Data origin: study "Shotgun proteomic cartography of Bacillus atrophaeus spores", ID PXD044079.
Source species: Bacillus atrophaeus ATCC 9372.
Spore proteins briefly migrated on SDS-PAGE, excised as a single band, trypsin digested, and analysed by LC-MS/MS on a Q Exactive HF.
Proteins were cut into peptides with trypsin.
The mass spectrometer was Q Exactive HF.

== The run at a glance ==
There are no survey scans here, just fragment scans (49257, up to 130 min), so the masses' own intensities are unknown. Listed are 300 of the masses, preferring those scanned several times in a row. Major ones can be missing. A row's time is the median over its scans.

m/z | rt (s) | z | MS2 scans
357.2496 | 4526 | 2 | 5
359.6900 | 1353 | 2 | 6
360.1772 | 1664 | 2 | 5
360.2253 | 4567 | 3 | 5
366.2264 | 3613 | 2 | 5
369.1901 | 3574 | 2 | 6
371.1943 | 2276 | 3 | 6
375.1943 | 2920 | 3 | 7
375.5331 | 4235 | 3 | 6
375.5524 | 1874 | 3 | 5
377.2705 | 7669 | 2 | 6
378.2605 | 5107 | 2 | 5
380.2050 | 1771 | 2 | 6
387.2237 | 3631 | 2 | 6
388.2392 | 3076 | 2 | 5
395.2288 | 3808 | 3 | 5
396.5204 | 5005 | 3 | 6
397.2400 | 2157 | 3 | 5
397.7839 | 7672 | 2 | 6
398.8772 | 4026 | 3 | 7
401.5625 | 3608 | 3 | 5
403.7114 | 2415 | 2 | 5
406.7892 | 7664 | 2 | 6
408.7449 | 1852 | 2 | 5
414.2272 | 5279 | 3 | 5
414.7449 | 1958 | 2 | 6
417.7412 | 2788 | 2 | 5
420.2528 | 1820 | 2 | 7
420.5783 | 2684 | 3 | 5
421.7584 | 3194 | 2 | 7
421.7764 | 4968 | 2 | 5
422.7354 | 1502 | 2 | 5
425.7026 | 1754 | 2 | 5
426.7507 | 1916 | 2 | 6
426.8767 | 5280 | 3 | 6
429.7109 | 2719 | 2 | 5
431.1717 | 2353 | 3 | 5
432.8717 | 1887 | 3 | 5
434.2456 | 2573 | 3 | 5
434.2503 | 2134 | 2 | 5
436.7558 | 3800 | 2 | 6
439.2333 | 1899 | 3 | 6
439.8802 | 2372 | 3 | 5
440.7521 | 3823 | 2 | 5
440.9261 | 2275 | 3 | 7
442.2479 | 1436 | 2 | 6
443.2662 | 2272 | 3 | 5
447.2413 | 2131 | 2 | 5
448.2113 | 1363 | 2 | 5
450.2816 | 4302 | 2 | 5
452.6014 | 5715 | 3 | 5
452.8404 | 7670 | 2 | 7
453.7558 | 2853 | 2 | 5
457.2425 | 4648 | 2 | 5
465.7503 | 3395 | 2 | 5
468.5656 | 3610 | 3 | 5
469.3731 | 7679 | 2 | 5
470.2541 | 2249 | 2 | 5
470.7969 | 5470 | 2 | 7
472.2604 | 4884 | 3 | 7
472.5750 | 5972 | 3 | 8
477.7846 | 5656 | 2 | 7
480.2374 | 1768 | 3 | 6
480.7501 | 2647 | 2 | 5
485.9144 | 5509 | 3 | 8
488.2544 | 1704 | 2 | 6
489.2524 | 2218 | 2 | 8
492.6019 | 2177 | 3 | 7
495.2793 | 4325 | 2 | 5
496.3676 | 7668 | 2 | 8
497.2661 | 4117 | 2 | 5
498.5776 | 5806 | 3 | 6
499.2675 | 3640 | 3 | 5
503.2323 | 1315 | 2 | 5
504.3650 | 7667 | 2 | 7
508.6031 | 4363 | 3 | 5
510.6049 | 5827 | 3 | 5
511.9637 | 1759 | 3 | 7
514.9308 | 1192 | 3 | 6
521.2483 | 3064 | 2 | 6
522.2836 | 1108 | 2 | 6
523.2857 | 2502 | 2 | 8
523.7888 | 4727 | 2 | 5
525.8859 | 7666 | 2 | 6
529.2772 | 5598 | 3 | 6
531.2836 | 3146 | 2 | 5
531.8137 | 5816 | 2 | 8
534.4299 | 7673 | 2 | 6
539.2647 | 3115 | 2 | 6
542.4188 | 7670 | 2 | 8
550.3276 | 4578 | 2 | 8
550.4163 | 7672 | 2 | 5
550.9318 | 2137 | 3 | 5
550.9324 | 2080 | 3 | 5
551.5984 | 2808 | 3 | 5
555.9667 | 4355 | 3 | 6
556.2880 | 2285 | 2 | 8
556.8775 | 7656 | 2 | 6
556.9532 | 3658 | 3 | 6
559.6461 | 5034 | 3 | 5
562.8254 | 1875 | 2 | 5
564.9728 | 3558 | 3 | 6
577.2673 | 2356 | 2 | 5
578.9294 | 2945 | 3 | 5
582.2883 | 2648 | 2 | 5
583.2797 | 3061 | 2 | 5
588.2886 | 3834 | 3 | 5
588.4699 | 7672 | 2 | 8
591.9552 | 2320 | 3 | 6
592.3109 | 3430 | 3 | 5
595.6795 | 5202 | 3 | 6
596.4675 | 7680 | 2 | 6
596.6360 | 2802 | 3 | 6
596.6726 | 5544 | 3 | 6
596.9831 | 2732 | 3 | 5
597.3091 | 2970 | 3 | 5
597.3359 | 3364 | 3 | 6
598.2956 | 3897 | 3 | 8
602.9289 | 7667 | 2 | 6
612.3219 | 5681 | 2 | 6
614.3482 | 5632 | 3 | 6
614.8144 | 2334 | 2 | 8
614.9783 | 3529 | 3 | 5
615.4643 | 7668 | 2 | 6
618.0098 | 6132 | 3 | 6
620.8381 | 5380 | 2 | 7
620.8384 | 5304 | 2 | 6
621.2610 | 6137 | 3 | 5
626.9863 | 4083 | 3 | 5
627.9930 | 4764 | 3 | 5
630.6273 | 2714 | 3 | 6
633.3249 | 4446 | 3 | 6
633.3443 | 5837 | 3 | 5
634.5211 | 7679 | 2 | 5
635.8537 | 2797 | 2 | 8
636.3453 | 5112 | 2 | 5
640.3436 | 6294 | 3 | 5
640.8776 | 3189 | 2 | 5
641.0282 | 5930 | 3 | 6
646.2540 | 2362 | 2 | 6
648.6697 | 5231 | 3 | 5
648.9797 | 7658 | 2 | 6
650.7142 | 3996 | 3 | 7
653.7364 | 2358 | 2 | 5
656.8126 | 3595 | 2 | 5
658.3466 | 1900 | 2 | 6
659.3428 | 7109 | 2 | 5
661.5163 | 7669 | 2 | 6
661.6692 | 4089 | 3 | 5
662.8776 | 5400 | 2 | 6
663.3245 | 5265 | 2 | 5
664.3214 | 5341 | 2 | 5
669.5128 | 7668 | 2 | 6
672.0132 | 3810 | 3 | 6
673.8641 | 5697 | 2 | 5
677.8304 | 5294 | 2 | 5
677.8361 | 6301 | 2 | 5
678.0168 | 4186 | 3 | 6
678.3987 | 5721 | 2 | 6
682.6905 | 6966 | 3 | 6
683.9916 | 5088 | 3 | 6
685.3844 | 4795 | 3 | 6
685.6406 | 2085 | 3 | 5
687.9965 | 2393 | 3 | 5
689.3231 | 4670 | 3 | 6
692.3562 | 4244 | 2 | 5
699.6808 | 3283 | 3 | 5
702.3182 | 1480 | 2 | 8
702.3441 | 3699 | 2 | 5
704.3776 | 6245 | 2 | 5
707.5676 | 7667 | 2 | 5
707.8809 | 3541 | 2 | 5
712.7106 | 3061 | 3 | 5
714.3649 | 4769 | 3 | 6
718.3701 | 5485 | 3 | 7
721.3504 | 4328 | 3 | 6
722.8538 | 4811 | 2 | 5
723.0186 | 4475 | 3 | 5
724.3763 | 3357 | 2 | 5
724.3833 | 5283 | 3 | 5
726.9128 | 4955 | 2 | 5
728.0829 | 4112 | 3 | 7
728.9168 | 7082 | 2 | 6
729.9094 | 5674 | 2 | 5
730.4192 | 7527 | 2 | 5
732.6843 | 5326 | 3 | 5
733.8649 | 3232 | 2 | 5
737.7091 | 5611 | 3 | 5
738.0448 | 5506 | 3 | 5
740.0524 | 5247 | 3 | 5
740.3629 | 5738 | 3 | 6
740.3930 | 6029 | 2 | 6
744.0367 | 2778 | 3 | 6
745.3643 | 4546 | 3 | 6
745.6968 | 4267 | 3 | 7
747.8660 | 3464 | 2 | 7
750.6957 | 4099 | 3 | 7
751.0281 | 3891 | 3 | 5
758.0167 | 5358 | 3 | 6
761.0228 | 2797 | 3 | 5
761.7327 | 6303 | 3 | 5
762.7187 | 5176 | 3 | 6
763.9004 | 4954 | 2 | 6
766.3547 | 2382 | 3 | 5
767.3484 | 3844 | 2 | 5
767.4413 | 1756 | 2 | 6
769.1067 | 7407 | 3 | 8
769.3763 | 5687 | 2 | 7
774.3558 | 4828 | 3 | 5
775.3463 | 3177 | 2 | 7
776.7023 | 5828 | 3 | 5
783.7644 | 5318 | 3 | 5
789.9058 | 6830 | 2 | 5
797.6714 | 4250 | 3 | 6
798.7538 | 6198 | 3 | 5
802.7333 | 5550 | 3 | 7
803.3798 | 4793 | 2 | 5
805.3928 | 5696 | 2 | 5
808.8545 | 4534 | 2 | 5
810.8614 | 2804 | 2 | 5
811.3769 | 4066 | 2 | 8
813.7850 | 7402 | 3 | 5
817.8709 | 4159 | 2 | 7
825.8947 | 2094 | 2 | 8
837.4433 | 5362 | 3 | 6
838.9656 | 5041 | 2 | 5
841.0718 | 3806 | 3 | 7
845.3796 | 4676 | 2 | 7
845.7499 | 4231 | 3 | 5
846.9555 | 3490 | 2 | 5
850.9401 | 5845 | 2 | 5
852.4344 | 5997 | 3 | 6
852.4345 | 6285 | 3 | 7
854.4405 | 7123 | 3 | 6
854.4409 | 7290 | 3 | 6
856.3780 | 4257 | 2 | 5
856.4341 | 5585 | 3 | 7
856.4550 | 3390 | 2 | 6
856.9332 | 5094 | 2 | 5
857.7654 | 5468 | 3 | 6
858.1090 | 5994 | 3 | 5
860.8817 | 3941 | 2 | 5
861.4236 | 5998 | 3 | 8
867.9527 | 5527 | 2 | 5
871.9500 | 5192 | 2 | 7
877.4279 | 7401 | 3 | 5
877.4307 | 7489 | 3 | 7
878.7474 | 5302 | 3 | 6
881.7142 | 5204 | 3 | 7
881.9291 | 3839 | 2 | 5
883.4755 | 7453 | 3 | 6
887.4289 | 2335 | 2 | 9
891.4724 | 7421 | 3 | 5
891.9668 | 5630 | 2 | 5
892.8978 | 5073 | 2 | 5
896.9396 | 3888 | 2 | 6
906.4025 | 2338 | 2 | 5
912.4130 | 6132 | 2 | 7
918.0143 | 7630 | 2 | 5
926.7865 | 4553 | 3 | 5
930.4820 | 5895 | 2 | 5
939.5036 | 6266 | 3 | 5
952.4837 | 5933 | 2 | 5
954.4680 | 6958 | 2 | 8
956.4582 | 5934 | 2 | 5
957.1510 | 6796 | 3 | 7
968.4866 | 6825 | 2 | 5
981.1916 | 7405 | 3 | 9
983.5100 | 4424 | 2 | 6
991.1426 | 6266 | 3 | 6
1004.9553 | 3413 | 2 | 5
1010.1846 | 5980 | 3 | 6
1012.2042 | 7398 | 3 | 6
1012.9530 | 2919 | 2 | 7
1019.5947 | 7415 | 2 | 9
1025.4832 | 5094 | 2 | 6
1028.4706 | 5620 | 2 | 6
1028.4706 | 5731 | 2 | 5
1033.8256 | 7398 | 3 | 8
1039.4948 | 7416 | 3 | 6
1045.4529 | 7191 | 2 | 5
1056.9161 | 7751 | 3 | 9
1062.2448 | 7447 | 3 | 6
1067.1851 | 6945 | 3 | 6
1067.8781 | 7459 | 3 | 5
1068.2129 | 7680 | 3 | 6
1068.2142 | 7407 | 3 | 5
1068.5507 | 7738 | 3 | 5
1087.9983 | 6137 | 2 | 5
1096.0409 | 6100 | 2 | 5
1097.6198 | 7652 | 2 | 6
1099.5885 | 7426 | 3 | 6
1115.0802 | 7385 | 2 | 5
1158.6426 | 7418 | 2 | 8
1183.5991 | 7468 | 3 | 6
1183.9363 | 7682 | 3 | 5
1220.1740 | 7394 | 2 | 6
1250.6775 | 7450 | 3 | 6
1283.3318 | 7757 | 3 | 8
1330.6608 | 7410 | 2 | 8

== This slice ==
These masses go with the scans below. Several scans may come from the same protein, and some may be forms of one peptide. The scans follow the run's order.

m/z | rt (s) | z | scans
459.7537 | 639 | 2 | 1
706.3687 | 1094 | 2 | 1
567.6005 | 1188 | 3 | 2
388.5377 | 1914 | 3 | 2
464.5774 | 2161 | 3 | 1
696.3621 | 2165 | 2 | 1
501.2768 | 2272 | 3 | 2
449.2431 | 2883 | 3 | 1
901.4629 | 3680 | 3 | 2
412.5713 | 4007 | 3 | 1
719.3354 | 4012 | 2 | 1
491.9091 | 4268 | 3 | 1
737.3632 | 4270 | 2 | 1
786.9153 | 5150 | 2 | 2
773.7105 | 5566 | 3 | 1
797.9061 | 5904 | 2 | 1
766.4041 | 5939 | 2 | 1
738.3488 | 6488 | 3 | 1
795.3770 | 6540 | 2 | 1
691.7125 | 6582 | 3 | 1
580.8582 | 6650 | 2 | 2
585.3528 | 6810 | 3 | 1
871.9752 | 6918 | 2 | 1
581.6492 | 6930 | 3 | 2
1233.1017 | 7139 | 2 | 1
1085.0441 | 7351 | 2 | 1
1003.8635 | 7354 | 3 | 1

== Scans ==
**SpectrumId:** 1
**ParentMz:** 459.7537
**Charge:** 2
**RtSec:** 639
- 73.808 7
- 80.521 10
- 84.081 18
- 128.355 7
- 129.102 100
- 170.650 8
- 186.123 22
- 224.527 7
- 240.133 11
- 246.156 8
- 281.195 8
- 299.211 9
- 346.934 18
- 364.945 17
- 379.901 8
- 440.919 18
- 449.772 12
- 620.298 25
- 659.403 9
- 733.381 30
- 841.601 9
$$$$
Assigned peaks: y2 246.156, y6 620.298, y7 733.381, b2 186.123, b3 299.211, b3-H2O 281.195, immonium K-NH3 84.081
Best hit: GKLGTSEAR, probability 0.90

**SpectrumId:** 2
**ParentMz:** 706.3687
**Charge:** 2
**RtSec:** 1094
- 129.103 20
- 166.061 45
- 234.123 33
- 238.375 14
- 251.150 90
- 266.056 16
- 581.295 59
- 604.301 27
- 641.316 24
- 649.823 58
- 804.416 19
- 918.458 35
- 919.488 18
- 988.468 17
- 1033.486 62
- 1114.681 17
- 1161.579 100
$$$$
Assigned peaks: y5 604.301, y7 804.416, y8 918.458, y9 1033.486, y10 1161.579, y10++ 581.295, y11++ 649.823, b2 251.150
Best hit: IHKDNSISVQDR, probability 0.99

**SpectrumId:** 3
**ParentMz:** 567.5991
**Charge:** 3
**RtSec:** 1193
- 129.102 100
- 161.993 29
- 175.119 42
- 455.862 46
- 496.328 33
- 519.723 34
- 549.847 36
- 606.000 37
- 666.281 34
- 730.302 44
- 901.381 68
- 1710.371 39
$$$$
Assigned peaks: y1 175.119, y7 901.381, y8++ 519.723, y11++ 730.302
Best hit: IKEYEHSC[+57.0215]DNLHR, probability 0.90

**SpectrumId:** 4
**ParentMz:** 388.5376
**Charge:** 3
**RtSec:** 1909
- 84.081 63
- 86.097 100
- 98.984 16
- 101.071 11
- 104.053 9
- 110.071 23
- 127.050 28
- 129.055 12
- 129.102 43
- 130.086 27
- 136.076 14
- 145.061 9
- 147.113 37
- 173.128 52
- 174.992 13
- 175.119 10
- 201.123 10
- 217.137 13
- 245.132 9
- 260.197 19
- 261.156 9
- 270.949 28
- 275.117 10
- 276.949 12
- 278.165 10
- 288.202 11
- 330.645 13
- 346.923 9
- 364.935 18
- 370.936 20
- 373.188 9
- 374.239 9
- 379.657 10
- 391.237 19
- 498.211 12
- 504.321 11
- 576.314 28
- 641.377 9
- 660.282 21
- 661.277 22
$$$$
Assigned peaks: y1 147.113, y2 260.197, y3 391.237, y4 504.321, y5 641.377, b6 660.282, b6++ 330.645, y1-H2O 129.102, y1-NH3 130.086, a2 145.061, immonium K-NH3 84.081, immonium L/I 86.097, immonium M 104.053, immonium H 110.071
Best hit: GDNHVHIMIK, probability 0.99

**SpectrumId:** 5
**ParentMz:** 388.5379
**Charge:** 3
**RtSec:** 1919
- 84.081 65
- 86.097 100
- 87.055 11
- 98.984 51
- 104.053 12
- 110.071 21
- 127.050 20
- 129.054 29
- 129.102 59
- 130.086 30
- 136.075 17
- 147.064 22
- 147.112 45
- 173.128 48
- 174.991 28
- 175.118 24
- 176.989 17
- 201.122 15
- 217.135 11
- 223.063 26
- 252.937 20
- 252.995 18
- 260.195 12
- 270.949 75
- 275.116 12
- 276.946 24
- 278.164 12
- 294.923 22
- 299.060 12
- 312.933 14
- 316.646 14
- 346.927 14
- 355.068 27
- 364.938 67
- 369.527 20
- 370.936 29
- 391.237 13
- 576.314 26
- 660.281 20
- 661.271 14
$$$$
The same precursor as scan 4 and at about the same time. Shared peaks include scan 4's b6, y1, y2 and y3.
Assigned peaks: y1 147.112, y2 260.195, y3 391.237, b6 660.281, y1-H2O 129.102, y1-NH3 130.086, immonium K-NH3 84.081, immonium L/I 86.097, immonium N 87.055, immonium M 104.053, immonium H 110.071
Best hit: GDNHVHIMIK, probability 0.90

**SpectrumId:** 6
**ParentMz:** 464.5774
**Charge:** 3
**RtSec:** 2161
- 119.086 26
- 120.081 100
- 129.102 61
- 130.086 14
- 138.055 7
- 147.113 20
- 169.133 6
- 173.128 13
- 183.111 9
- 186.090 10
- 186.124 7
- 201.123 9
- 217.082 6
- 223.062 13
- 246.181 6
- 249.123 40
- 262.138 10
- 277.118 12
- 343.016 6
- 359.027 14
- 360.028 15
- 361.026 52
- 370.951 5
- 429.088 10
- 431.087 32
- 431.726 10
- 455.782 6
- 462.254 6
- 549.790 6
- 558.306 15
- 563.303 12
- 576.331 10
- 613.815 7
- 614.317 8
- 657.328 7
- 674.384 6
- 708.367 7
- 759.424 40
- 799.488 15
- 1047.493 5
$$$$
Assigned peaks: y1 147.113, y2 262.138, y4 462.254, y5 563.303, y7 759.424, y11++ 558.306, b2 277.118, y1-H2O 129.102, y1-NH3 130.086, y11-NH3++ 549.790, y12-H2O++ 613.815, y12-NH3++ 614.317, a2 249.123, internal VT-CO 173.128, internal VT-H2O 183.111, internal GK 186.124, internal VT 201.123, immonium F 120.081
Best hit: FENGGKPVTSLDK, probability 0.99

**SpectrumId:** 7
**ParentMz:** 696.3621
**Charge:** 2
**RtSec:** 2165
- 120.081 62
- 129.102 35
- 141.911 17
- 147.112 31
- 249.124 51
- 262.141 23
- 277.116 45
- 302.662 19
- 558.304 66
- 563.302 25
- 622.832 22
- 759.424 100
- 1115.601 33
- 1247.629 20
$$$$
The same neutral mass as scan 6, at another charge and at about the same time. Recurring here: scan 6's b2, y1, y2, y5, y7 and y11++.
Assigned peaks: y1 147.112, y2 262.141, y5 563.302, y7 759.424, y11 1115.601, y11++ 558.304, y12++ 622.832, b2 277.116, y1-H2O 129.102, a2 249.124, immonium F 120.081
Best hit: FENGGKPVTSLDK, probability 0.99

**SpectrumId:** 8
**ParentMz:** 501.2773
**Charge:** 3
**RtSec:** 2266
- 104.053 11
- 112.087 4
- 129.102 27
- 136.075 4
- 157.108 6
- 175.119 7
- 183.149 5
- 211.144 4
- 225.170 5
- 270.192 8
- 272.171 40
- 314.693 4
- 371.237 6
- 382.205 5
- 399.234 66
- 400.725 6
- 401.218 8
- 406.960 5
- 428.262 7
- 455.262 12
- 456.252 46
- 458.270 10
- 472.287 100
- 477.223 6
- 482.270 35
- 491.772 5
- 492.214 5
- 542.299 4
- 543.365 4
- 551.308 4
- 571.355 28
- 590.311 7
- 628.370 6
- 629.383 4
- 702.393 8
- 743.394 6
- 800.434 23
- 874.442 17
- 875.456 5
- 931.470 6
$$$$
Assigned peaks: y1 175.119, y2 272.171, y3 401.218, y5 628.370, y5++ 314.693, y6 743.394, y7 800.434, y8 931.470, b4 458.270, b5 571.355, b6 702.393, b8 874.442, b10++ 551.308, y1-H2O 157.108, y4-H2O 482.270, b10-H2O++ 542.299, immonium M 104.053, immonium R-NH3 112.087
Best hit: RVTTLMGDKVEPR, probability 0.99

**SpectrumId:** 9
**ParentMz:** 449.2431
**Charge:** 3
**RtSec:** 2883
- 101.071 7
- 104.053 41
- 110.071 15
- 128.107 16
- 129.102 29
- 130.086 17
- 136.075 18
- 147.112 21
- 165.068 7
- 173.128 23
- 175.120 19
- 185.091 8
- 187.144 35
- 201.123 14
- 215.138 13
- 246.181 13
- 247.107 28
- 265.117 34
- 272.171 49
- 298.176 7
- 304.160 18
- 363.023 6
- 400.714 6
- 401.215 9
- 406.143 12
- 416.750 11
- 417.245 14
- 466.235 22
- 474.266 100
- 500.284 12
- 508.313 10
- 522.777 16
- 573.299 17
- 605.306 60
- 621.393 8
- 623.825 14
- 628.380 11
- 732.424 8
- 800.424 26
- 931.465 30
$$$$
Compared with scan 8, this peptide measures about 156.10 Da lighter. Recurring here: scan 8's y1, y2, y3, y5, y7 and y8.
Assigned peaks: y1 175.120, y2 272.171, y3 401.215, y4 500.284, y5 628.380, y7 800.424, y7++ 400.714, y8 931.465, y8++ 466.235, y9++ 522.777, y10++ 573.299, y11++ 623.825, b2 201.123, a2 173.128, immonium M 104.053
Best hit: VTTLMGDKVEPR, probability 0.99

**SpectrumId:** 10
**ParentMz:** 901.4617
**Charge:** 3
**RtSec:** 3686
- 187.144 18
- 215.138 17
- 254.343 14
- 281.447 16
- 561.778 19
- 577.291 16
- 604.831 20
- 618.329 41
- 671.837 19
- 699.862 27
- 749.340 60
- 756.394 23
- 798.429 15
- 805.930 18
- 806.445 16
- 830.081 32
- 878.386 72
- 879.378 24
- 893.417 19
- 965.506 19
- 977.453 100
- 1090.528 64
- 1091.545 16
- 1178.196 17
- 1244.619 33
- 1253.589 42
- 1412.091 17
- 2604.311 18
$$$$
Assigned peaks: y7 577.291, y9 749.340, y10 878.386, y11 977.453, y12 1090.528, y13 1253.589, y25++ 1244.619, y25+++ 830.081, b2 215.138, b10 965.506, a2 187.144
Best hit: LTPAGSRNPAKNELYLVEGDSAGGSAK, probability 0.90

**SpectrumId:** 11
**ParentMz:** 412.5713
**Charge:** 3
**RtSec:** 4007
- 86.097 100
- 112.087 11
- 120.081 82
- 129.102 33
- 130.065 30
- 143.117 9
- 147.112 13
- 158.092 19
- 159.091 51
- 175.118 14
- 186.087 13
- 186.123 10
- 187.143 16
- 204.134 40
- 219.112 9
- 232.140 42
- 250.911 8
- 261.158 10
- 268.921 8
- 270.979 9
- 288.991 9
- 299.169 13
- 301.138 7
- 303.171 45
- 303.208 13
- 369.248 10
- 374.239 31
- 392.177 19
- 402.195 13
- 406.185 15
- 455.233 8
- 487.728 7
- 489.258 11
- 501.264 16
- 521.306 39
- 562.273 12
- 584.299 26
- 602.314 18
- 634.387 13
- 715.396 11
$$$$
Assigned peaks: y1 147.112, y2 204.134, y4 374.239, y5 521.306, y5++ 261.158, y6 634.387, b2 186.123, b4 402.195, b5 501.264, b6 602.314, b7 715.396, y1-H2O 129.102, b6-H2O 584.299, internal FA 219.112, immonium L/I 86.097, immonium F 120.081
Best hit: KGTDVTLFAVGK, probability 0.99

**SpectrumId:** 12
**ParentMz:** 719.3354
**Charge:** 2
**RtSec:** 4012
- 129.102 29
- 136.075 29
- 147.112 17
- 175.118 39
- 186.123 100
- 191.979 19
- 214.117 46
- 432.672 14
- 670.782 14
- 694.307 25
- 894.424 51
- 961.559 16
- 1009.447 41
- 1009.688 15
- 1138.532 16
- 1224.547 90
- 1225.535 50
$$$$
Assigned peaks: y1 175.118, y5 694.307, y7 894.424, y8 1009.447, y10 1224.547, b2 214.117, a2 186.123
Best hit: NVSQDSIEQFDR, probability 0.90

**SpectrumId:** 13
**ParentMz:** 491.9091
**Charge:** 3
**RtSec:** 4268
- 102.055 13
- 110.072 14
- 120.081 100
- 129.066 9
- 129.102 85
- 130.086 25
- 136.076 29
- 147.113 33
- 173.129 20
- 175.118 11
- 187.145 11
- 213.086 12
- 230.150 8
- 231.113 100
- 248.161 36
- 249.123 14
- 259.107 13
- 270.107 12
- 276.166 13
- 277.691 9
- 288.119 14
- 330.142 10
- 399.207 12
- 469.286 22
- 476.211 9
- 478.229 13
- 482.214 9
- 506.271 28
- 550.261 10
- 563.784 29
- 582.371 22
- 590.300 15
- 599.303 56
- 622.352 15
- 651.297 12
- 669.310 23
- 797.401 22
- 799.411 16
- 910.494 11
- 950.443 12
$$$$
Assigned peaks: y1 147.113, y2 248.161, y5 669.310, y6 797.401, y6++ 399.207, y7 910.494, y8++ 506.271, y9++ 563.784, y10++ 599.303, y1-H2O 129.102, y1-NH3 130.086, y2-H2O 230.150, y5-H2O 651.297, y10-H2O++ 590.300, b2-H2O 259.107, b3-H2O 330.142, a1 102.055, a2 249.123, internal ADT-H2O 270.107, internal ADT 288.119, immonium F 120.081, immonium Y 136.076
Best hit: EFADTLKEYETK, probability 0.99

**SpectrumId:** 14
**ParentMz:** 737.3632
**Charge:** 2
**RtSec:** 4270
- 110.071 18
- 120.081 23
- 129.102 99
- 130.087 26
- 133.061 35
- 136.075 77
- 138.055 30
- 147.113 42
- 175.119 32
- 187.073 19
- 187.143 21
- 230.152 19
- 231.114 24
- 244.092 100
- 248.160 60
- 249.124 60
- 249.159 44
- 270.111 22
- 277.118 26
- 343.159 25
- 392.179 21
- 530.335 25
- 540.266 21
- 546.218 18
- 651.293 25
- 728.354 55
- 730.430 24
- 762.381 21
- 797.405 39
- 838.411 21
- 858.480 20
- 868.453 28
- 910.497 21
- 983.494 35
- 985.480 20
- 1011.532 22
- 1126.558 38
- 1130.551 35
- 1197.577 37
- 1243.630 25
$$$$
The same neutral mass as scan 13, in a different charge state and at about the same time. The peaks in common include that scan's y1, y2 and y6.
Assigned peaks: y1 147.113, y2 248.160, y4 540.266, y6 797.405, y8 1011.532, y9 1126.558, b2 277.118, y1-H2O 129.102, y1-NH3 130.087, y2-H2O 230.152, y5-H2O 651.293, b5-H2O 546.218, a2 249.124, parent-H2O++ 728.354, internal AD 187.073, immonium F 120.081, immonium Y 136.075
Best hit: EFADTLKEYETK, probability 0.90

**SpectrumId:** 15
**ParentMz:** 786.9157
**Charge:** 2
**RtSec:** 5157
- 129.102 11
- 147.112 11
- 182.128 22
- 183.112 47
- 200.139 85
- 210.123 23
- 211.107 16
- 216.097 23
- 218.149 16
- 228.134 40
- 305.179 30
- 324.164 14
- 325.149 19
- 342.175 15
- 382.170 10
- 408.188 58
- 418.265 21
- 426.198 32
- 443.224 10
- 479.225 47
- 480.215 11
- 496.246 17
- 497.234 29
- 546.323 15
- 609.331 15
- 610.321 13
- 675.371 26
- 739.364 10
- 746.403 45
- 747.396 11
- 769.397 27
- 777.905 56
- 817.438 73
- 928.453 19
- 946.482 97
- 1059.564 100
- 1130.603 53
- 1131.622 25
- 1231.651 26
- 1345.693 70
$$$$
Assigned peaks: y1 147.112, y2 218.149, y3 305.179, y4 418.265, y5 546.323, y6 675.371, y7 746.403, y8 817.438, y9 946.482, y10 1059.564, y11 1130.603, y12 1231.651, y13 1345.693, b2 228.134, b3 342.175, b4 443.224, y1-H2O 129.102, b2-H2O 210.123, b2-NH3 211.107, b3-H2O 324.164, b3-NH3 325.149, b4-NH3 426.198, b5-H2O 496.246, b5-NH3 497.234, b6-H2O 609.331, b6-NH3 610.321, b7-NH3 739.364, a2 200.139, parent-H2O++ 777.905, internal NT 216.097
Best hit: QVNTALEAAEQLSAK, probability 0.99

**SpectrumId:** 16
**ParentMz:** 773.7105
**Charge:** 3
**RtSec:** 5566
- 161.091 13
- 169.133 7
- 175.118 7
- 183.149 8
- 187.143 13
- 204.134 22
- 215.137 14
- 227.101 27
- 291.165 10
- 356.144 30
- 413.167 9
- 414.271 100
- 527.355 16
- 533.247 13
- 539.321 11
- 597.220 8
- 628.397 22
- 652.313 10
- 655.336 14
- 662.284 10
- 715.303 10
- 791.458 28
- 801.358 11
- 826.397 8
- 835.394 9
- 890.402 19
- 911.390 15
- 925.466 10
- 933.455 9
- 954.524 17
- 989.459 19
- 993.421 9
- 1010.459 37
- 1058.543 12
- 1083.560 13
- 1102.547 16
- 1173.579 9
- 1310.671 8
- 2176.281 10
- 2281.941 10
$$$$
Assigned peaks: y2 204.134, y4 414.271, y5 527.355, y6 628.397, y7 791.458, y8 954.524, y9 1083.560, y11++ 655.336, b8 911.390, b9 1010.459, b9-NH3 993.421, a2 161.091, internal TI-CO 187.143, internal TI 215.137, internal PE 227.101, internal PEE 356.144
Best hit: TSYNMKGEVPEEYYTIPLGK, probability 0.90

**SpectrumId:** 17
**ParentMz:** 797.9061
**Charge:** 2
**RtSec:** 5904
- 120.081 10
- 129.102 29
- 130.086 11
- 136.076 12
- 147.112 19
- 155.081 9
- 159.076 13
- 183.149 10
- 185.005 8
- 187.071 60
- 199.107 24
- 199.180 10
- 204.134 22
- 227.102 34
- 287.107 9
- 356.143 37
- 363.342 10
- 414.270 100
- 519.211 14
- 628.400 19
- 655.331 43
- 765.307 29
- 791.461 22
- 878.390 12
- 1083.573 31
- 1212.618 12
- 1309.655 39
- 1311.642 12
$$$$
Compared with scan 16, the neutral mass is about 724.31 Da lighter. Shared peaks include that scan's y2, y4, y6, y7, y9 and y11++.
Assigned peaks: y1 147.112, y2 204.134, y4 414.270, y6 628.400, y7 791.461, y9 1083.573, y10 1212.618, y11 1309.655, y11++ 655.331, b2 187.071, y1-H2O 129.102, y1-NH3 130.086, a2 159.076, internal PE-CO 199.107, internal PE 227.102, internal PEE 356.143, immonium Y 136.076
Best hit: GEVPEEYYTIPLGK, probability 0.99

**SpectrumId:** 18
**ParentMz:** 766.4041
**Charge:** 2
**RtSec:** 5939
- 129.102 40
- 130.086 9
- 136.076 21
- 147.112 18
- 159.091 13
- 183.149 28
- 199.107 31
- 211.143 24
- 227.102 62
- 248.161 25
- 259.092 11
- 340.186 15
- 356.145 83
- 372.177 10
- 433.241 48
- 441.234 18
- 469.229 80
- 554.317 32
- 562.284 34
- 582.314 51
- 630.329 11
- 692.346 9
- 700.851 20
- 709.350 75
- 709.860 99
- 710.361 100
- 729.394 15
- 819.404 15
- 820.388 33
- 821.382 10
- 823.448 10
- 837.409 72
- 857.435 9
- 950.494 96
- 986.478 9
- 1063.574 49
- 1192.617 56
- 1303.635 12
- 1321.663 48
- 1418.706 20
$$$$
Assigned peaks: y1 147.112, y2 248.161, y4 433.241, y5 562.284, y6 709.350, y7 837.409, y8 950.494, y9 1063.574, y10 1192.617, y11 1321.663, y12 1418.706, y12++ 709.860, b2 211.143, b3 340.186, b4 469.229, b5 582.314, b7 823.448, y1-H2O 129.102, y1-NH3 130.086, y7-H2O 819.404, y7-NH3 820.388, y11-H2O 1303.635, y12-H2O++ 700.851, a2 183.149, a4 441.234, a5 554.317, internal PE-CO 199.107, internal PE 227.102, internal EE 259.092, internal PEE 356.145, internal EEL 372.177, y12++ isotope 710.361
Best hit: IPEELLQFEGQTK, probability 0.99

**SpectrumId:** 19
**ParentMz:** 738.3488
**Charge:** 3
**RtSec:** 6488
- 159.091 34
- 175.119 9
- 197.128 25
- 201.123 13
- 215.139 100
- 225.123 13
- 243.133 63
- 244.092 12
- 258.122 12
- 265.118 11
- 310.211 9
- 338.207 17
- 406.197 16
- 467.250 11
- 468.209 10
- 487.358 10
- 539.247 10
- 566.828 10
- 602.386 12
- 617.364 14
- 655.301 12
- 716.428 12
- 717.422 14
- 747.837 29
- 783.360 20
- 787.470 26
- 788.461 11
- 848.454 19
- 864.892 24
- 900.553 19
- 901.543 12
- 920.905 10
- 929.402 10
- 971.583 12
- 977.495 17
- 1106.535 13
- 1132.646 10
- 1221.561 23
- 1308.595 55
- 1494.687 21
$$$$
Assigned peaks: y4 487.358, y5 602.386, y7 848.454, y8 977.495, y9 1106.535, y10 1221.561, y11 1308.595, y12 1494.687, y12++ 747.837, y13++ 783.360, y14++ 864.892, b2 243.133, y15-NH3++ 920.905, b2-H2O 225.123, b3-H2O 338.207, b4-H2O 467.250, a2 215.139, internal AW 258.122, internal IEY 406.197, immonium W 159.091
Best hit: EIIEYAWSDEEMDDVLKK, probability 0.99

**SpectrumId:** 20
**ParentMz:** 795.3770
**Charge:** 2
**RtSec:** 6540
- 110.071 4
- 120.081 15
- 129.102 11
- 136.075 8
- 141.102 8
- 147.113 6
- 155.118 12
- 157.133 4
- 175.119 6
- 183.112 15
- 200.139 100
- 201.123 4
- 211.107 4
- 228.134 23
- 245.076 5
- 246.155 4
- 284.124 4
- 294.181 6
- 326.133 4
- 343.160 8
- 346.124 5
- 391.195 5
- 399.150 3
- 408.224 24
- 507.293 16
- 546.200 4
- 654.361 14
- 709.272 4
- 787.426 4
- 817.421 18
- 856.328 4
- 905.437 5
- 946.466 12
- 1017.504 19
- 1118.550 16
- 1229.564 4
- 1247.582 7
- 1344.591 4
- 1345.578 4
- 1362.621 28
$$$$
Assigned peaks: y1 147.113, y2 294.181, y3 408.224, y4 507.293, y5 654.361, y6 817.421, y7 946.466, y8 1017.504, y9 1118.550, y10 1247.582, y11 1362.621, b2 228.134, b3 343.160, y1-H2O 129.102, y3-NH3 391.195, b2-NH3 211.107, b3-NH3 326.133, a2 200.139, internal DE 245.076, internal DET 346.124, immonium F 120.081, immonium Y 136.075
Best hit: NIDETAEYFVNFK, probability 0.99

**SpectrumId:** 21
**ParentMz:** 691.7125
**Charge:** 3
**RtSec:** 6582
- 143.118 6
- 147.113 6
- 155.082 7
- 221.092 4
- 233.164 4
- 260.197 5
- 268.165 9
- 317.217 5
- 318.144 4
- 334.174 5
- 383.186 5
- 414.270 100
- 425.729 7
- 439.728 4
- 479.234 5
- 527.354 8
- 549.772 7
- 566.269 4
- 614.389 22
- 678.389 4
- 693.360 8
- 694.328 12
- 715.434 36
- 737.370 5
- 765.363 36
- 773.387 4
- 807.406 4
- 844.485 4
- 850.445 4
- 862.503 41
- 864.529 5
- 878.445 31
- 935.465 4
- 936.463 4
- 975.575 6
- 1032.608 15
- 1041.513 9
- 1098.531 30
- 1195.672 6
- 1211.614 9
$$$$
Assigned peaks: y1 147.113, y2 260.197, y3 317.217, y4 414.270, y5 527.354, y6 614.389, y7 715.434, y8 862.503, y10 1032.608, y11 1195.672, b5 479.234, b6 566.269, b7 694.328, b8 765.363, b8++ 383.186, b9 878.445, b9++ 439.728, b10 1041.513, b11 1098.531, b11++ 549.772, b12 1211.614, y8-H2O 844.485, a8 737.370, internal PG 155.082, internal YG 221.092, internal IPG 268.165, internal LYG 334.174
Best hit: AAAQHSQALYGLFTSIPGLK, probability 0.99

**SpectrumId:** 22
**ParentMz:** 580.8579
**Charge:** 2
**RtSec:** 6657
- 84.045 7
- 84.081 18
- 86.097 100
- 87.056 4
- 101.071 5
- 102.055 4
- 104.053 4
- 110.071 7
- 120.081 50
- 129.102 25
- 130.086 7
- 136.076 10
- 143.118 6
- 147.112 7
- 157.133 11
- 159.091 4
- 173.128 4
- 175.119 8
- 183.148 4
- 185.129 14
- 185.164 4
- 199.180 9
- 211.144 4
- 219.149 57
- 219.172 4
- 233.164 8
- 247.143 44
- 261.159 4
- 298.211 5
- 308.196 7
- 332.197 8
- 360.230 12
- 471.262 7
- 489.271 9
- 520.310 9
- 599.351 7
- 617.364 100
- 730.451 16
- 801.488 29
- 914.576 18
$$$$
Assigned peaks: y1 147.112, y4 520.310, y5 617.364, y6 730.451, y7 801.488, y8 914.576, b2 247.143, b3 360.230, y1-H2O 129.102, y1-NH3 130.086, a2 219.149, internal IA-CO 157.133, internal LP-CO 183.148, internal IA 185.129, internal LP 211.144, internal FI-CO 233.164, internal FI 261.159, internal IAL 298.211, internal LPP 308.196, internal FIA 332.197, internal PPLY 471.262, immonium K-NH3 84.081, immonium L/I 86.097, immonium F 120.081, immonium Y 136.076
Best hit: VFIALPPLYK, probability 0.99

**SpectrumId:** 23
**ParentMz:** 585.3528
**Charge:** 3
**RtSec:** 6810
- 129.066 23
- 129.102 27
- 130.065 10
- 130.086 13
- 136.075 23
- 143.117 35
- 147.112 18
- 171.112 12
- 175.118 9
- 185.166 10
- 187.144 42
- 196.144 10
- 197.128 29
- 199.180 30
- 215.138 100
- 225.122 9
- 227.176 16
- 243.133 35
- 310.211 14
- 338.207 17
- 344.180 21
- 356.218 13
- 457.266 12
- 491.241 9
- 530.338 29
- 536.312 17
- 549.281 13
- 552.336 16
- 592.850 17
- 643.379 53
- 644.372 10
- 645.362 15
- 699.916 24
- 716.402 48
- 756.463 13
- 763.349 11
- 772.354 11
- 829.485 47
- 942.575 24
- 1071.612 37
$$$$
Assigned peaks: y1 147.112, y4 530.338, y5 645.362, y6 716.402, y7 829.485, y8 942.575, y9 1071.612, y9++ 536.312, y10++ 592.850, y11++ 643.379, y12++ 699.916, y13++ 756.463, b2 243.133, b3 356.218, y1-H2O 129.102, y1-NH3 130.086, b2-H2O 225.122, b3-H2O 338.207, b5-H2O 552.336, a2 215.138, internal IL-CO 199.180, internal IL 227.176, internal TIE 344.180, internal ITIE 457.266
Best hit: EILITIELLADNRLK, probability 0.99

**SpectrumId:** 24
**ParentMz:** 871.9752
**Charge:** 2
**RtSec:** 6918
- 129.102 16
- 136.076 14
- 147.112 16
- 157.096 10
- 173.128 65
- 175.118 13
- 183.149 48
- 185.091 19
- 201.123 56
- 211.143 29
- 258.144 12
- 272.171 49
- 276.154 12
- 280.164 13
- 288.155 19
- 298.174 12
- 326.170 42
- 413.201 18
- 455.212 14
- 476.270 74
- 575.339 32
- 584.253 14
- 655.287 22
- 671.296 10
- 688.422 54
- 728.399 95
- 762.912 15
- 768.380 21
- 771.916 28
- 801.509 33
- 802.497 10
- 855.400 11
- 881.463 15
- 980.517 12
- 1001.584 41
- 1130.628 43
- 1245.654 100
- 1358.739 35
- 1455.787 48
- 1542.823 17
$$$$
Assigned peaks: y1 147.112, y2 276.154, y4 476.270, y5 575.339, y6 688.422, y7 801.509, y9 1001.584, y10 1130.628, y11 1245.654, y12 1358.739, y13 1455.787, y13++ 728.399, y14 1542.823, y14++ 771.916, b2 201.123, b3 288.155, y1-H2O 129.102, y2-H2O 258.144, y14-H2O++ 762.912, a2 173.128, internal SP-CO 157.096, internal PL-CO 183.149, internal SP 185.091, internal PL 211.143, internal LSP-H2O 280.164, internal LSP 298.174, internal PLD 326.170, internal SPLD 413.201, internal PLDE 455.212, internal PLDEE 584.253
Best hit: SLSPLDEEAILVSLEK, probability 0.99

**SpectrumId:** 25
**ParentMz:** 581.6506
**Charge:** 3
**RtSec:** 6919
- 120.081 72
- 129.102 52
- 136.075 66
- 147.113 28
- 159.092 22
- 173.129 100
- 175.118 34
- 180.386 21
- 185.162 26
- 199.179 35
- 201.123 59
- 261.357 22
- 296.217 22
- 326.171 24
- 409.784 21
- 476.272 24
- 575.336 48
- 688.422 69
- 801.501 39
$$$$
Same neutral mass as scan 24, at another charge and at about the same time. The peaks in common include scan 24's b2, y1, y4, y5, y6 and y7.
Assigned peaks: y1 147.113, y4 476.272, y5 575.336, y6 688.422, y7 801.501, b2 201.123, y1-H2O 129.102, a2 173.129, internal PLD 326.171
Best hit: SLSPLDEEAILVSLEK, probability 0.90

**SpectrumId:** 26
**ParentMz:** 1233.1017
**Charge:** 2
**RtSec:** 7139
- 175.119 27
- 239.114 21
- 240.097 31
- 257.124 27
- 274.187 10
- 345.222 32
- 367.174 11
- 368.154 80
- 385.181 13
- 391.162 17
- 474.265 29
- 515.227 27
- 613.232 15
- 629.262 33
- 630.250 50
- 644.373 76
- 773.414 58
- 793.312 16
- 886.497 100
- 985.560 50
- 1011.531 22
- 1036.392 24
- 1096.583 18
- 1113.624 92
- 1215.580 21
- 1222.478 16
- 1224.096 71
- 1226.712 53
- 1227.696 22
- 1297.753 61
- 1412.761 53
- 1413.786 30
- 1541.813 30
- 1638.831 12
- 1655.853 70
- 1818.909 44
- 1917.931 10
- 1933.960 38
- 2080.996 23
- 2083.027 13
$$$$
Assigned peaks: y1 175.119, y2 274.187, y3 345.222, y4 474.265, y6 644.373, y7 773.414, y8 886.497, y9 985.560, y10 1113.624, y11 1226.712, y12 1297.753, y13 1412.761, y14 1541.813, y15 1655.853, y16 1818.909, y17 1933.960, y18 2080.996, b2 257.124, b3 385.181, y10-NH3 1096.583, y15-NH3 1638.831, b2-H2O 239.114, b2-NH3 240.097, b3-H2O 367.174, b3-NH3 368.154, b4-NH3 515.227, b5-H2O 629.262, b5-NH3 630.250, b6-NH3 793.312, b8-NH3 1036.392, b10-NH3 1222.478, parent-H2O++ 1224.096, internal QFD 391.162
Best hit: QQQFDYNEDAIQVLEGLEAVR, probability 0.99

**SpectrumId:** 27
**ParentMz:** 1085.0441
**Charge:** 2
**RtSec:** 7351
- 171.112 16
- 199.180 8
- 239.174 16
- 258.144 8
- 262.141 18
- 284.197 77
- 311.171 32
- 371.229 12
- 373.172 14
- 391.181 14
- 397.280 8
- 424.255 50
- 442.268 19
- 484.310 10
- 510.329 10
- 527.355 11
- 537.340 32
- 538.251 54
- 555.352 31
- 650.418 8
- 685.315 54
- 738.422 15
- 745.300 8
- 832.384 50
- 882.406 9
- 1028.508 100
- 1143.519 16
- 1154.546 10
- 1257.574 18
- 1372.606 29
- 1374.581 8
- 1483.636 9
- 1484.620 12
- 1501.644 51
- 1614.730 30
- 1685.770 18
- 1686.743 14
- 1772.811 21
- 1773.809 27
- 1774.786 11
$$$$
Assigned peaks: y2 262.141, y3 391.181, y4 538.251, y5 685.315, y6 832.384, y8 1028.508, y9 1143.519, y10 1257.574, y11 1372.606, y12 1501.644, y13 1614.730, y14 1685.770, y15 1772.811, b2 171.112, b3 284.197, b4 397.280, b5 484.310, b6 555.352, y3-H2O 373.172, y12-H2O 1483.636, y12-NH3 1484.620, b6-H2O 537.340, b7-H2O 650.418, a6 527.355, y15 isotope 1773.809
Best hit: GLLLSAIEDNDPVFFFEDK, probability 0.99

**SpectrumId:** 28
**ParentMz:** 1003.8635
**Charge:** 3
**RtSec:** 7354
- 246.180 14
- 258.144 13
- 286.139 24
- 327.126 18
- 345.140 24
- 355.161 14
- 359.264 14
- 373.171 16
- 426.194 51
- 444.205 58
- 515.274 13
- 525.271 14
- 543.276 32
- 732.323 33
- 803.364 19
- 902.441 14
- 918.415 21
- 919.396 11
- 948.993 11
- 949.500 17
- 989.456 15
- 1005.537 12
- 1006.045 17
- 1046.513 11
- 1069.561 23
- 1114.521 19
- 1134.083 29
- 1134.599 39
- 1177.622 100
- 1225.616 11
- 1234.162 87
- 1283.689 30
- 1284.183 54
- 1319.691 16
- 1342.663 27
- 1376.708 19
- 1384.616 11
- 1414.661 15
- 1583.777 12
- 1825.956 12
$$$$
Assigned peaks: y2 246.180, y3 359.264, y15 1825.956, y16++ 948.993, y17++ 1005.537, y18++ 1069.561, y19++ 1134.083, y20++ 1177.622, y21++ 1234.162, y22++ 1283.689, y24++ 1376.708, b3 258.144, b4 373.171, b5 444.205, b6 543.276, y21-NH3++ 1225.616, b4-H2O 355.161, b5-H2O 426.194, b6-H2O 525.271, internal AVD 286.139, internal SEQ-H2O 327.126, internal SEQ 345.140, y16++ isotope 949.500, y17++ isotope 1006.045, y22++ isotope 1284.183
Best hit: SAVDAVISEQLAYFLEENRETATLLVK, probability 0.90

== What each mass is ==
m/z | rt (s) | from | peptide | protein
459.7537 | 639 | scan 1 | GKLGTSEAR | parE
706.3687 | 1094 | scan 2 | IHKDNSISVQDR | parE
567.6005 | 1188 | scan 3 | IKEYEHSC[+57.0215]DNLHR | Pit accessory protein (A0ABM5LV50)
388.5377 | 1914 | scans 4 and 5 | GDNHVHIMIK | Pit accessory protein (A0ABM5LV50)
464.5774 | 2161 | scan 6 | FENGGKPVTSLDK | parE
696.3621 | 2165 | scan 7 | FENGGKPVTSLDK | parE
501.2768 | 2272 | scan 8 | RVTTLMGDKVEPR | parE
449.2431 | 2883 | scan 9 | VTTLMGDKVEPR | parE
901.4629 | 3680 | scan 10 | LTPAGSRNPAKNELYLVEGDSAGGSAK | parE
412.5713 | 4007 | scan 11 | KGTDVTLFAVGK | Acetoin dehydrogenase E1 component TPP-dependent subunit beta (A0ABM5LTX2)
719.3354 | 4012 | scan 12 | NVSQDSIEQFDR | Acetoin utilization protein AcuA (A0ABM5M094)
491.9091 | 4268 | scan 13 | EFADTLKEYETK | Pit accessory protein (A0ABM5LV50)
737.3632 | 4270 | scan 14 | EFADTLKEYETK | Pit accessory protein (A0ABM5LV50)
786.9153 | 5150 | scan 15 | QVNTALEAAEQLSAK | Acetoin dehydrogenase E1 component TPP-dependent subunit beta (A0ABM5LTX2)
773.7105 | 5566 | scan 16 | TSYNMKGEVPEEYYTIPLGK | Acetoin dehydrogenase E1 component TPP-dependent subunit beta (A0ABM5LTX2)
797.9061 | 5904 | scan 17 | GEVPEEYYTIPLGK | Acetoin dehydrogenase E1 component TPP-dependent subunit beta (A0ABM5LTX2)
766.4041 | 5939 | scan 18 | IPEELLQFEGQTK | parE
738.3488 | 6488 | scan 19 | EIIEYAWSDEEMDDVLKK | parE
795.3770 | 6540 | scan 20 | NIDETAEYFVNFK | Pit accessory protein (A0ABM5LV50)
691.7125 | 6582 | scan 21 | AAAQHSQALYGLFTSIPGLK | Acetoin dehydrogenase E1 component TPP-dependent subunit beta (A0ABM5LTX2)
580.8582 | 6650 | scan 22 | VFIALPPLYK | parE
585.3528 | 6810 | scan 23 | EILITIELLADNRLK | Pit accessory protein (A0ABM5LV50)
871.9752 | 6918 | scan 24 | SLSPLDEEAILVSLEK | Acetoin dehydrogenase E1 component TPP-dependent subunit beta (A0ABM5LTX2)
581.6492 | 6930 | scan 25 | SLSPLDEEAILVSLEK | Acetoin dehydrogenase E1 component TPP-dependent subunit beta (A0ABM5LTX2)
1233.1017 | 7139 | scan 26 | QQQFDYNEDAIQVLEGLEAVR | parE
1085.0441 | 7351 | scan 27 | GLLLSAIEDNDPVFFFEDK | Acetoin dehydrogenase E1 component TPP-dependent subunit beta (A0ABM5LTX2)
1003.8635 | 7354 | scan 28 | SAVDAVISEQLAYFLEENRETATLLVK | parE

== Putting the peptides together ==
- Scans 1, 2, 6, 7, 8, 9, 10, 18, 19, 22, 26 and 28: 11 peptides of DNA topoisomerase 4 subunit B (parE, A0ABM5LWY9). These scans cover residues 5-25, 67-78, 148-160, 329-377, 413-439, 532-541, 550-567 and 614-626 of its 656 residues.
- Scans 3, 4, 5, 13, 14, 20 and 23: 5 peptides of Pit accessory protein (BATR1942_04100, A0ABM5LV50). These scans cover residues 19-31, 40-61, 122-136 and 145-157 of its 205 residues.
- Scans 11, 15, 16, 17, 21, 24, 25 and 27: 7 peptides of Acetoin dehydrogenase E1 component TPP-dependent subunit beta (BATR1942_01645, A0ABM5LTX2). These scans cover residues 138-157, 169-207, 213-239 and 250-265 of its 342 residues.